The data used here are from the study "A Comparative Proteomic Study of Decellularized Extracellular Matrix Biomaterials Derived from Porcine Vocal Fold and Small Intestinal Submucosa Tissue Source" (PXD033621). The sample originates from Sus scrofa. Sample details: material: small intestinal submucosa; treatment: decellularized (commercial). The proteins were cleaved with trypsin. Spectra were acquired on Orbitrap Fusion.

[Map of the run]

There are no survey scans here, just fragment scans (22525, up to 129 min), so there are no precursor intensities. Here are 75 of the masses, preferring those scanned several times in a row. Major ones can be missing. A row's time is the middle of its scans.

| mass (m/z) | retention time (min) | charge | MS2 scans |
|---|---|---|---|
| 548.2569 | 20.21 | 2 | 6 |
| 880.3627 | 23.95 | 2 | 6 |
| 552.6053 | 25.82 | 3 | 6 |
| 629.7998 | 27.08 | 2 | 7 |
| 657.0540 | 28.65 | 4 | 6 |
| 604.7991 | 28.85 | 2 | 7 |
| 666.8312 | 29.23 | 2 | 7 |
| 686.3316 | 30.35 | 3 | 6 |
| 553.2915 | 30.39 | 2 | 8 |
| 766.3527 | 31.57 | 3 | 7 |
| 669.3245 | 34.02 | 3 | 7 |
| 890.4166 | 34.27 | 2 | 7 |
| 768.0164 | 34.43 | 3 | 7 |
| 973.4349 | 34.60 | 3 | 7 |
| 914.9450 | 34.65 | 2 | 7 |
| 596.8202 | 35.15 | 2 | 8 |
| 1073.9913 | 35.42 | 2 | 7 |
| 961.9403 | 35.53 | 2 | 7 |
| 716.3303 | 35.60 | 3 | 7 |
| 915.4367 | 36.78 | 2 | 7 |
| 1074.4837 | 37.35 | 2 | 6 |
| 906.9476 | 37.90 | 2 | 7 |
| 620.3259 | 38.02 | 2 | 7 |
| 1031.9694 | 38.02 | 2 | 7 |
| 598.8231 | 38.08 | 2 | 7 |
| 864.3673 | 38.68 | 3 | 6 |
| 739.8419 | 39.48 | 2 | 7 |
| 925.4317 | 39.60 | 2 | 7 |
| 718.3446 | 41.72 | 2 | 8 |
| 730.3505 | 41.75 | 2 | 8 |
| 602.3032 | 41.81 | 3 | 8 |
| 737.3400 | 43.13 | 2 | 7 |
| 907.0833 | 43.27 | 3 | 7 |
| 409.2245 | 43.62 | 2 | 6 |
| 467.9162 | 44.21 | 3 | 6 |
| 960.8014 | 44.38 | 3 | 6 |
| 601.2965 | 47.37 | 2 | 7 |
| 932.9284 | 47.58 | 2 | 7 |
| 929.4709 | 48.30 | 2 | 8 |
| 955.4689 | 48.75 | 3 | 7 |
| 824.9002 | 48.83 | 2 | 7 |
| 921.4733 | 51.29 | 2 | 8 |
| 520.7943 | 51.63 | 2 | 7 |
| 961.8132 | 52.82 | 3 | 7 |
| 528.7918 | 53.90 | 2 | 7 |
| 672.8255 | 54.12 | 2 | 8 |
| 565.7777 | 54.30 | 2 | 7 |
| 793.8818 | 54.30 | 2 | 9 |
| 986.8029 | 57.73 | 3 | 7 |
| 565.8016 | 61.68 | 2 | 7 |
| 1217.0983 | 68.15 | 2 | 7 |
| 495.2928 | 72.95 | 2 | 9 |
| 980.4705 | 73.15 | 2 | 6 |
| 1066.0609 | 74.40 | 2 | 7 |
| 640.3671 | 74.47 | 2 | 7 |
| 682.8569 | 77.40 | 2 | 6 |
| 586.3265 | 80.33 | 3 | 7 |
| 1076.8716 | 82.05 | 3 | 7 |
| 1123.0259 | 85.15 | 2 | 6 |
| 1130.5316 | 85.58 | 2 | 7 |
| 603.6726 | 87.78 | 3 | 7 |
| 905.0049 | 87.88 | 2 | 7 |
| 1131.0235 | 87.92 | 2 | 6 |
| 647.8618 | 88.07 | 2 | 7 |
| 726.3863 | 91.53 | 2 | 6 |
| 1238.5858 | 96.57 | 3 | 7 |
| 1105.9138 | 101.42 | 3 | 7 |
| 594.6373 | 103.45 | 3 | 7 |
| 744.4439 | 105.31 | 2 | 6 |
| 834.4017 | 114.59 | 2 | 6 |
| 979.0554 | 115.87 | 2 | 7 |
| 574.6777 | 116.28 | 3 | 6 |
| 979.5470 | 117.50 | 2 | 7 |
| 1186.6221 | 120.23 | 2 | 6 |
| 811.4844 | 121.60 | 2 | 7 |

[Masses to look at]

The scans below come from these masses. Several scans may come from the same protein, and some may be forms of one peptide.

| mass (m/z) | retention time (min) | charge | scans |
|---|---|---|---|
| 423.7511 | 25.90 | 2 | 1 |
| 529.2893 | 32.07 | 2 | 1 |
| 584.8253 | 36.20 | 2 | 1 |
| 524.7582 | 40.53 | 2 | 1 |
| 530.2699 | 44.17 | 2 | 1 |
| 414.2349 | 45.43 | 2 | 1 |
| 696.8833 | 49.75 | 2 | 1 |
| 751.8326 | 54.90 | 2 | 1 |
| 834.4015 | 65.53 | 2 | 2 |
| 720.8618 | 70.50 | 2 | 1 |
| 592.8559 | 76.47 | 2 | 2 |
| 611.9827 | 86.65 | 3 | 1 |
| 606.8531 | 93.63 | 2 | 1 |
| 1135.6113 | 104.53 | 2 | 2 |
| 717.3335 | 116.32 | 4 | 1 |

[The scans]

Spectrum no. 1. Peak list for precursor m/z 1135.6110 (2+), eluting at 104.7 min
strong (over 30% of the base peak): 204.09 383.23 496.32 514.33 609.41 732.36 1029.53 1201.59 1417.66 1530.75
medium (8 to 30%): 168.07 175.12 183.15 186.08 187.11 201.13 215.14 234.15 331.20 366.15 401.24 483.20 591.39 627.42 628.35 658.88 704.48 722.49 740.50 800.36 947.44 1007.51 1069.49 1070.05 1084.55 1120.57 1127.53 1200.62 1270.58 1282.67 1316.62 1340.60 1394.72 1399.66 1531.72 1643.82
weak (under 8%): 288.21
Candidate: SVTLIILLTDGDPTVGETNPSK (near certain, 99%)
Annotation: [(187.11, "b2"), (201.13, "int VT"), (215.14, "int TL"), (234.15, "y2"), (331.20, "y3"), (383.23, "b4-H2O"), (401.24, "b4"), (496.32, "b5-H2O"), (514.33, "b5"), (609.41, "b6-H2O"), (627.42, "b6"), (722.49, "b7-H2O"), (732.36, "y7"), (740.50, "b7"), (1029.53, "y10"), (1127.53, "y11-NH3"), (1201.59, "y12"), (1316.62, "y13"), (1399.66, "y14-H2O"), (1417.66, "y14"), (1530.75, "y15"), (1643.82, "y16")]

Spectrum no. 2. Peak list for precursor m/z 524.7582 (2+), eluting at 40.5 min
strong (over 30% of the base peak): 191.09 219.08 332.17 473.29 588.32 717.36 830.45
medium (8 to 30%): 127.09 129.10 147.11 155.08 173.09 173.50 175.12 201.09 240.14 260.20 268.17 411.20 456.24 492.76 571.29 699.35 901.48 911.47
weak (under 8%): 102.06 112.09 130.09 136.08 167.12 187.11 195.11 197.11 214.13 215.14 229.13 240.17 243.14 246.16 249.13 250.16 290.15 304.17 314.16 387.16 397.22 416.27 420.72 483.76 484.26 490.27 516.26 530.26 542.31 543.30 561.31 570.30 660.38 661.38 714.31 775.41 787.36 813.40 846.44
Candidate: M(+15.99)ALEN(+0.98)GGLAR (near certain, 99%)
Annotation: [(102.06, "imm E"), (112.09, "imm R-NH3"), (155.08, "b2-CH4SO"), (175.12, "y1"), (191.09, "a2"), (215.14, "int LE-CO"), (219.08, "b2"), (229.13, "y2-NH3"), (243.14, "int LE"), (246.16, "y2"), (268.17, "b3-CH4SO"), (304.17, "a3"), (314.16, "b3-H2O"), (332.17, "b3"), (397.22, "b4-CH4SO"), (416.27, "y4"), (473.29, "y5"), (492.76, "p-CH4SO^2"), (571.29, "y6-NH3"), (588.32, "y6"), (699.35, "y7-H2O"), (717.36, "y7"), (830.45, "y8"), (901.48, "y9")]

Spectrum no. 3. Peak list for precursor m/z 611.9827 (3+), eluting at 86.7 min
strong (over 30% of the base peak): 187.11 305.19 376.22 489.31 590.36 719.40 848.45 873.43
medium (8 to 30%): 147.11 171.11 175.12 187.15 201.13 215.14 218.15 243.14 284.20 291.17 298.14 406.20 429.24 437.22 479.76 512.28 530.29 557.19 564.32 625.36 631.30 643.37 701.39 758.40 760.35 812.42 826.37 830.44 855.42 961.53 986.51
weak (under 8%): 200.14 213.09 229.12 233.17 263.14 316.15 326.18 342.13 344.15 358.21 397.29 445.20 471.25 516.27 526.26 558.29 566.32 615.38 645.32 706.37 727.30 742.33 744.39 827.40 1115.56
Candidate: LEK(+58.01)TIDDLEETLASAK (likely, 75%); alternatively something else (long shot, 25%)
Annotation: [(147.11, "y1"), (200.14, "y2-H2O"), (201.13, "y2-NH3"), (215.14, "a2"), (218.15, "y2"), (229.12, "int ID"), (243.14, "b2"), (298.14, "int EK(+58.01)-H2O"), (305.19, "y3"), (316.15, "int EK(+58.01)"), (344.15, "int IDD"), (358.21, "y4-H2O"), (376.22, "y4"), (429.24, "b3"), (437.22, "b7^2"), (445.20, "int TIDD"), (489.31, "y5"), (512.28, "b4-H2O"), (516.27, "int K(+58.01)TID"), (530.29, "b4"), (558.29, "b9^2"), (590.36, "y6"), (615.38, "a5"), (625.36, "b5-H2O"), (643.37, "b5"), (701.39, "y7-H2O"), (719.40, "y7"), (758.40, "b6"), (830.44, "y8-H2O"), (848.45, "y8"), (855.42, "b7-H2O"), (873.43, "b7"), (961.53, "y9"), (986.51, "b8"), (1115.56, "b9")]

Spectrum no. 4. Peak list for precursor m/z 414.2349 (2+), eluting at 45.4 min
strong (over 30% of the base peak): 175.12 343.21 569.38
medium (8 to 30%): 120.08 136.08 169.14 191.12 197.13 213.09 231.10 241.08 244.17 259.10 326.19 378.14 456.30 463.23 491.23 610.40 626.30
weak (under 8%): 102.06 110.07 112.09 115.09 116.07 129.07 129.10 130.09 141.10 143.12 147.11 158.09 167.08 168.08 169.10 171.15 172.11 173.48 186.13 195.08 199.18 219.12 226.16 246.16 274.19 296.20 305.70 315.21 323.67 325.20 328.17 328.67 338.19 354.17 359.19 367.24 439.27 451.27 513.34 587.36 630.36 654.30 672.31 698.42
Candidate: EELLPAR (near certain, 98%)
Annotation: [(102.06, "a1"), (112.09, "imm R-NH3"), (141.10, "int PA-CO"), (158.09, "y1-NH3"), (169.10, "int PA"), (175.12, "y1"), (231.10, "a2"), (241.08, "b2-H2O"), (246.16, "y2"), (259.10, "b2"), (325.20, "y3-H2O"), (326.19, "y3-NH3"), (343.21, "y3"), (354.17, "b3-H2O"), (439.27, "y4-NH3"), (456.30, "y4"), (569.38, "y5"), (698.42, "y6")]

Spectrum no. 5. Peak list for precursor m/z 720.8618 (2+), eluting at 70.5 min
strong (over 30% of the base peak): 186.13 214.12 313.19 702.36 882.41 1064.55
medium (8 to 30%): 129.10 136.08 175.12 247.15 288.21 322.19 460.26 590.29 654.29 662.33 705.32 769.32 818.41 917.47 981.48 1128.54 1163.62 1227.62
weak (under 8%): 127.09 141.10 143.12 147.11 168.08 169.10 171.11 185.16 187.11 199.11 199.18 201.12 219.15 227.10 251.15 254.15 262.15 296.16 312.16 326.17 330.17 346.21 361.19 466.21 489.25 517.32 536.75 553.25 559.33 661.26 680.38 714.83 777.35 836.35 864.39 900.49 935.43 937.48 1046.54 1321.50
Candidate: NVVFVIDTSGSM(+15.99)R (near certain, 99%)
Annotation: [(175.12, "y1"), (186.13, "a2"), (214.12, "b2"), (296.16, "b3-NH3"), (312.16, "int IDT-H2O"), (313.19, "b3"), (330.17, "int IDT"), (346.21, "int VVF"), (460.26, "b4"), (466.21, "y4"), (489.25, "y5-CH4SO"), (553.25, "y5"), (559.33, "b5"), (590.29, "y6-CH4SO"), (654.29, "y6"), (705.32, "y7-CH4SO"), (769.32, "y7"), (818.41, "y8-CH4SO"), (882.41, "y8"), (917.47, "y9-CH4SO"), (981.48, "y9"), (1064.55, "y10-CH4SO"), (1128.54, "y10"), (1163.62, "y11-CH4SO"), (1227.62, "y11")]

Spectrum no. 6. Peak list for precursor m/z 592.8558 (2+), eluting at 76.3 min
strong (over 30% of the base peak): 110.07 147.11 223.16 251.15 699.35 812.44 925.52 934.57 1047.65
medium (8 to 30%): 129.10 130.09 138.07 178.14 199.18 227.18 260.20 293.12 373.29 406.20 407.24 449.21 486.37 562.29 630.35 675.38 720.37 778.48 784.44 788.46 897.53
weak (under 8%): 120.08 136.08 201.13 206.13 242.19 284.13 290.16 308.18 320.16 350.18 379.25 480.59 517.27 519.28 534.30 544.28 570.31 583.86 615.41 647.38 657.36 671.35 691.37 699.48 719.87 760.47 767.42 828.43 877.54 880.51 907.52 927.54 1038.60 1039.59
Candidate: HLGVYELLLK (near certain, 99%)
Annotation: [(110.07, "imm H"), (129.10, "y1-H2O"), (130.09, "y1-NH3"), (136.08, "imm Y"), (147.11, "y1"), (199.18, "int LL-CO"), (223.16, "a2"), (227.18, "int LL"), (242.19, "y2-H2O"), (251.15, "b2"), (260.20, "y2"), (290.16, "b3-H2O"), (293.12, "int YE"), (308.18, "b3"), (320.16, "int GVY"), (350.18, "b6^2"), (373.29, "y3"), (379.25, "a4"), (406.20, "int YEL"), (407.24, "b4"), (449.21, "int GVYE"), (486.37, "y4"), (519.28, "int YELL"), (570.31, "b5"), (583.86, "p-H2O^2"), (615.41, "y5"), (699.35, "b6"), (760.47, "y6-H2O"), (778.48, "y6"), (784.44, "a7"), (812.44, "b7"), (877.54, "y7"), (897.53, "a8"), (907.52, "b8-H2O"), (925.52, "b8"), (934.57, "y8"), (1038.60, "b9"), (1047.65, "y9")]

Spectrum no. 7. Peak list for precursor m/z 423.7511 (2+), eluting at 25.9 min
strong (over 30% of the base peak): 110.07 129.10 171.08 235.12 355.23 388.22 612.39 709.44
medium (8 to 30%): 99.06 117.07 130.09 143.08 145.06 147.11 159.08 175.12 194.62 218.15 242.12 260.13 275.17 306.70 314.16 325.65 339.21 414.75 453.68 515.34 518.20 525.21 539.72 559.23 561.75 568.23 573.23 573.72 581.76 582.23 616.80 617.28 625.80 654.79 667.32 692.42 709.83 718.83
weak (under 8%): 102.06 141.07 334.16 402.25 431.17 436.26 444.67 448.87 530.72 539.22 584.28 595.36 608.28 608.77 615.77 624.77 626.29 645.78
Candidate: HPPLQVR (near certain, 99%)
Annotation: [(110.07, "imm H"), (175.12, "y1"), (235.12, "b2"), (306.70, "y5^2"), (314.16, "b3-H2O"), (339.21, "int PLQ"), (355.23, "y6^2"), (402.25, "y3"), (414.75, "p-H2O^2"), (436.26, "int PPLQ"), (515.34, "y4"), (595.36, "y5-NH3"), (612.39, "y5"), (692.42, "y6-NH3"), (709.44, "y6")]

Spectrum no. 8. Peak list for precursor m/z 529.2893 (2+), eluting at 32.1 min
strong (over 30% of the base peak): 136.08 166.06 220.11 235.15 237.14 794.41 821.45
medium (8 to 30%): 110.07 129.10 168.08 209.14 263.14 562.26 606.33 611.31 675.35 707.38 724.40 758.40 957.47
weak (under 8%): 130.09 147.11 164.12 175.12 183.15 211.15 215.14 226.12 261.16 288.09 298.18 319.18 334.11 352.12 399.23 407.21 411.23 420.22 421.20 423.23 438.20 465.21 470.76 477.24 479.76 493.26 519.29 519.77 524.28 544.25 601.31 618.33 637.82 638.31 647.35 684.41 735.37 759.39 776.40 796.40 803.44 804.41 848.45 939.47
Candidate: VHPISTM(+31.99)IK (very likely, 90%)
Annotation: [(110.07, "imm H"), (129.10, "y1-H2O"), (130.09, "y1-NH3"), (147.11, "y1"), (183.15, "int PI-CO"), (209.14, "a2"), (211.15, "int PI"), (237.14, "b2"), (298.18, "int PIS"), (334.11, "int STM(+31.99)-H2O"), (352.12, "int STM(+31.99)"), (399.23, "int PIST"), (411.23, "y7^2"), (423.23, "y3"), (465.21, "int ISTM(+31.99)"), (470.76, "y8-H2O^2"), (479.76, "y8^2"), (524.28, "y4"), (562.26, "int PISTM(+31.99)"), (611.31, "y5"), (675.35, "int PISTM(+31.99)I"), (707.38, "y6-NH3"), (724.40, "y6"), (803.44, "y7-H2O"), (821.45, "y7")]

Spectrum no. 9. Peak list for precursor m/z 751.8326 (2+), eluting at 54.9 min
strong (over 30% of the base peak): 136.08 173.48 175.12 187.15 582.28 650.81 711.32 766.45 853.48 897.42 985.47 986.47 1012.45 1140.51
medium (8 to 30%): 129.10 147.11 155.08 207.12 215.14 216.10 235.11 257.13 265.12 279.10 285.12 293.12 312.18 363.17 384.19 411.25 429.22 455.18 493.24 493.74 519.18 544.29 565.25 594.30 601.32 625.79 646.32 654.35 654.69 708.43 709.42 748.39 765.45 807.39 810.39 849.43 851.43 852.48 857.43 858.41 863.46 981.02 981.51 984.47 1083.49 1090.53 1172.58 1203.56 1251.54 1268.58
Candidate: YAQGADSVEPM(+31.99)FR (very likely, 85%); alternatively something else (long shot, 15%)
Annotation: [(136.08, "imm Y"), (175.12, "y1"), (207.12, "a2"), (235.11, "b2"), (257.13, "int AQG"), (363.17, "b3"), (565.25, "y4-NH3"), (582.28, "y4"), (625.79, "y11-H2O^2"), (711.32, "y5"), (810.39, "y6"), (897.42, "y7"), (1012.45, "y8"), (1083.49, "y9"), (1140.51, "y10"), (1251.54, "y11-NH3"), (1268.58, "y11")]

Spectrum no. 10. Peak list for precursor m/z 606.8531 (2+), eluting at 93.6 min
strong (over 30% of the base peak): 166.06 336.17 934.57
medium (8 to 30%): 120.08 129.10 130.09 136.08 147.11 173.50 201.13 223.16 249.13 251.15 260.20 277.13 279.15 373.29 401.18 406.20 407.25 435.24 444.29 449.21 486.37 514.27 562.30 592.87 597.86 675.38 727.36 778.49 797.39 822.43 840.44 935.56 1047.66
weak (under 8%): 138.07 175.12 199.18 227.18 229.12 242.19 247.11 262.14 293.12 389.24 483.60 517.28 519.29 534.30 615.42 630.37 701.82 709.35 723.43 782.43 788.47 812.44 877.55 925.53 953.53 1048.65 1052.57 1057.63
Compared with scan 6, this peptide measures about 27.99 Da heavier. Recurring here: scan 6's y2, y3, y4, y5, y6, y7, y8 and y9. Shifted by that mass: scan 6's b2 to 279.15, b3 to 336.17, b4 to 435.24, b6 to 727.36, b7 to 840.44.
Candidate: (+27.99)-HLGVYELLLK (very likely, 90%)
Annotation: [(129.10, "y1-H2O"), (130.09, "y1-NH3"), (136.08, "imm Y"), (138.07, "a1"), (147.11, "y1"), (166.06, "b1"), (199.18, "int LL-CO"), (227.18, "int LL"), (242.19, "y2-H2O"), (251.15, "a2"), (260.20, "y2"), (279.15, "b2"), (293.12, "int YE"), (336.17, "b3"), (373.29, "y3"), (406.20, "int YEL"), (407.25, "a4"), (435.24, "b4"), (449.21, "int GVYE"), (486.37, "y4"), (519.29, "int YELL"), (597.86, "p-H2O^2"), (615.42, "y5"), (709.35, "b6-H2O"), (727.36, "b6"), (778.49, "y6"), (812.44, "a7"), (822.43, "b7-H2O"), (840.44, "b7"), (877.55, "y7"), (925.53, "a8"), (934.57, "y8"), (953.53, "b8"), (1047.66, "y9")]

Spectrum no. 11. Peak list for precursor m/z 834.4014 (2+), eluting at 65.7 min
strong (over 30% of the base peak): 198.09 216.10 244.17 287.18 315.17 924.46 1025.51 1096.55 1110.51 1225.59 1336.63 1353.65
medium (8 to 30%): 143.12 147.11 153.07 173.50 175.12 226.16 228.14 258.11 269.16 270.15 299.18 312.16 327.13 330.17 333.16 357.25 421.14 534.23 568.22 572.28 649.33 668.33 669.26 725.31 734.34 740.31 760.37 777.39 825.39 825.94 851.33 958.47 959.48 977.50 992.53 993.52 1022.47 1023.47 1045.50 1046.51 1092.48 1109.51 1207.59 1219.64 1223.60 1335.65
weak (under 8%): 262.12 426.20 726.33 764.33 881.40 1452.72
Candidate: GSAVQEATFQM(+31.99)ELPK (very likely, 90%)
Annotation: [(147.11, "y1"), (198.09, "b3-H2O"), (216.10, "b3"), (226.16, "y2-H2O"), (228.14, "int VQ"), (244.17, "y2"), (258.11, "int QE"), (287.18, "a4"), (299.18, "int AVQ"), (315.17, "b4"), (357.25, "y3"), (421.14, "int QM(+31.99)E"), (426.20, "b5-NH3"), (534.23, "int QM(+31.99)EL"), (572.28, "b6"), (649.33, "y5"), (668.33, "y11-H2O^2"), (760.37, "y6-NH3"), (777.39, "y6"), (924.46, "y7"), (1025.51, "y8"), (1096.55, "y9"), (1207.59, "y10-H2O"), (1225.59, "y10"), (1335.65, "y11-H2O"), (1336.63, "y11-NH3"), (1353.65, "y11"), (1452.72, "y12")]

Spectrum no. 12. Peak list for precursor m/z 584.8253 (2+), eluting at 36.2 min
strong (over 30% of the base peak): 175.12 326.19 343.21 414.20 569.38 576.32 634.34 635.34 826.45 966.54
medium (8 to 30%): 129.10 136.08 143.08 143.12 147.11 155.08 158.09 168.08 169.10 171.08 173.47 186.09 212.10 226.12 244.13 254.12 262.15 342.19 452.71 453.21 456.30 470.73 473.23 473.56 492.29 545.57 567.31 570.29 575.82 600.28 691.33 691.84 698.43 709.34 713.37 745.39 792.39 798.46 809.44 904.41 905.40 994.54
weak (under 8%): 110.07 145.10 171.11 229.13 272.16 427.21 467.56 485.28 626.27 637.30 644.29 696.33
Relative to scan 4, this peptide measures about 341.18 Da heavier. Recurring here: scan 4's y1, y3, y4, y5 and y6. Moved by the same mass: scan 4's b2 to 600.28 (b5 here).
Candidate: ANREELLPAR (near certain, 99%)
Annotation: [(158.09, "a2"), (168.08, "b2-H2O"), (169.10, "int PA"), (175.12, "y1"), (186.09, "b2"), (229.13, "y2-NH3"), (326.19, "y3-NH3"), (342.19, "b3"), (343.21, "y3"), (456.30, "y4"), (492.29, "y8^2"), (569.38, "y5"), (575.82, "p-H2O^2"), (576.32, "p-NH3^2"), (600.28, "b5"), (696.33, "b6-NH3"), (698.43, "y6"), (713.37, "b6"), (798.46, "a7"), (826.45, "b7"), (966.54, "y8-NH3"), (994.54, "b9")]

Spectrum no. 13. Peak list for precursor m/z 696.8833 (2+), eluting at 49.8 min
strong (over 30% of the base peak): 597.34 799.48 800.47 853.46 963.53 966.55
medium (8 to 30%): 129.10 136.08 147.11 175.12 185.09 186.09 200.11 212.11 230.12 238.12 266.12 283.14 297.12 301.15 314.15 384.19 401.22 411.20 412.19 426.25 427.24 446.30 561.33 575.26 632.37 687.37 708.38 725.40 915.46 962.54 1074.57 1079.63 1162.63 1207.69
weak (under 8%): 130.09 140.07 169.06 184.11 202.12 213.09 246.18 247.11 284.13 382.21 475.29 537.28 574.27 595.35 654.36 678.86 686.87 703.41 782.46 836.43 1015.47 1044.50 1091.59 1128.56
Candidate: GQQILQQPVPER (near certain, 99%)
Annotation: [(169.06, "b2-NH3"), (175.12, "y1"), (186.09, "b2"), (297.12, "b3-NH3"), (314.15, "b3"), (384.19, "y3-NH3"), (401.22, "y3"), (427.24, "b4"), (595.35, "y10-H2O^2"), (597.34, "y5"), (708.38, "y6-NH3"), (725.40, "y6"), (836.43, "y7-NH3"), (853.46, "y7"), (966.55, "y8"), (1079.63, "y9"), (1207.69, "y10")]
Likely interfering peptide: QTAQYPAANSLVK, charge 2, m/z 695.87; its peaks: y1 147.11, b2 230.12, y2 246.18, b3 301.15, y4 446.30, y8 799.48, y9 962.54

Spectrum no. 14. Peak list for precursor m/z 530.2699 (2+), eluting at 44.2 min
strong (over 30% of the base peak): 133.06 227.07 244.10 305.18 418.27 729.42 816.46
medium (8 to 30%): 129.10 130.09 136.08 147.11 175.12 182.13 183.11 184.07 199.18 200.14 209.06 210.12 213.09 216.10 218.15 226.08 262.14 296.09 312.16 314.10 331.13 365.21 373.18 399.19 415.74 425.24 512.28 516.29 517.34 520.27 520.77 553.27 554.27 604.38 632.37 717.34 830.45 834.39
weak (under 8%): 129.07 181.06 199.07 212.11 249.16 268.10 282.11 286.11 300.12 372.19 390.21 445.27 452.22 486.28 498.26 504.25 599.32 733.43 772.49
Candidate: DQSPDVLSAK (near certain, 99%)
Annotation: [(129.10, "y1-H2O"), (130.09, "y1-NH3"), (147.11, "y1"), (200.14, "y2-H2O"), (213.09, "int PD"), (216.10, "a2"), (218.15, "y2"), (226.08, "b2-H2O"), (227.07, "b2-NH3"), (244.10, "b2"), (282.11, "int SPD-H2O"), (300.12, "int SPD"), (305.18, "y3"), (312.16, "int PDV"), (314.10, "b3-NH3"), (331.13, "b3"), (365.21, "y7^2"), (399.19, "int SPDV"), (418.27, "y4"), (425.24, "int PDVL"), (512.28, "int PDVLS"), (517.34, "y5"), (632.37, "y6"), (729.42, "y7"), (816.46, "y8")]

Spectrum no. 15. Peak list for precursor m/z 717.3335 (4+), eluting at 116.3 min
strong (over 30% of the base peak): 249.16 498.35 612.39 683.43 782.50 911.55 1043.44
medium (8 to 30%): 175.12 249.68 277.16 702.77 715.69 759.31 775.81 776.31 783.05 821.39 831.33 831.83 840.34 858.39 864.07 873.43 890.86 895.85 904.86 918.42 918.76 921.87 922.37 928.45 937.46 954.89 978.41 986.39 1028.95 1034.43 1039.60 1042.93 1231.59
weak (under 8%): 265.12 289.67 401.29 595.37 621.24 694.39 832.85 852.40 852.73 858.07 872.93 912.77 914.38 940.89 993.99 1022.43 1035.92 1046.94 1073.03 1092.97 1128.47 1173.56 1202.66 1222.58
Candidate: IYEDSDSALQLEDFYQEVANPLLR plus a calcium ion in place of two protons (+37.947 Da), site not determined (very likely, 90%)
Annotation: [(175.12, "y1"), (249.16, "a2"), (249.68, "y4^2"), (277.16, "b2"), (401.29, "y3"), (498.35, "y4"), (595.37, "y5-NH3"), (612.39, "y5"), (683.43, "y6"), (782.50, "y7"), (872.93, "y14^2"), (873.43, "y14^2 13C"), (911.55, "y8"), (928.45, "y15-NH3^2"), (1039.60, "y9"), (1173.56, "y20^2"), (1202.66, "y10"), (1222.58, "y21-NH3^2")]

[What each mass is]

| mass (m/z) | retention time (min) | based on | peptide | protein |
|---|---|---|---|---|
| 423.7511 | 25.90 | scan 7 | HPPLQVR | ITIH4 |
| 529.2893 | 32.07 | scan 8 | VHPISTM(+31.99)IK | LDHA |
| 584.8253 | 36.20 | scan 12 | ANREELLPAR | ITIH4 |
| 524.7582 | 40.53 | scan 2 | M(+15.99)ALEN(+0.98)GGLAR | ITIH4 |
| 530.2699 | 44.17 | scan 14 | DQSPDVLSAK | ITIH4 |
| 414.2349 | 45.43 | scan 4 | EELLPAR | ITIH4 |
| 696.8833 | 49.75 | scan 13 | GQQILQQPVPER | Nuclear mitotic apparatus protein 1 N-terminal hook domain-containing protein (A0A8D1FLA6) |
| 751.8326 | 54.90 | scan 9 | YAQGADSVEPM(+31.99)FR | AGO3 |
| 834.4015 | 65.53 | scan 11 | GSAVQEATFQM(+31.99)ELPK | ITIH4 |
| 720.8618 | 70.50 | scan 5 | NVVFVIDTSGSM(+15.99)R | a variant or close relative of ITIH4 |
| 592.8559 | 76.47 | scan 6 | HLGVYELLLK | ITIH4 |
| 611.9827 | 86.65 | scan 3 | LEK(+58.01)TIDDLEETLASAK (uncertain) | Tropomyosin alpha-4 chain (A0A481CYG3), if the peptide is right |
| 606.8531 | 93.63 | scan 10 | (+27.99)-HLGVYELLLK | ITIH4 |
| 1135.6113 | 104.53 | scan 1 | SVTLIILLTDGDPTVGETNPSK | a variant or close relative of ITIH4 |
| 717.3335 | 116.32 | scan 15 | IYEDSDSALQLEDFYQEVANPLLR plus a calcium ion in place of two protons (+37.947 Da), site not determined | ITIH4 |

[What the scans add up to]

- Scans 1, 2, 4, 5, 6, 7, 10, 11, 12, 14 and 15: 10 peptides of Inter-alpha-trypsin inhibitor heavy chain H4 (ITIH4, P79263) or of its close relatives.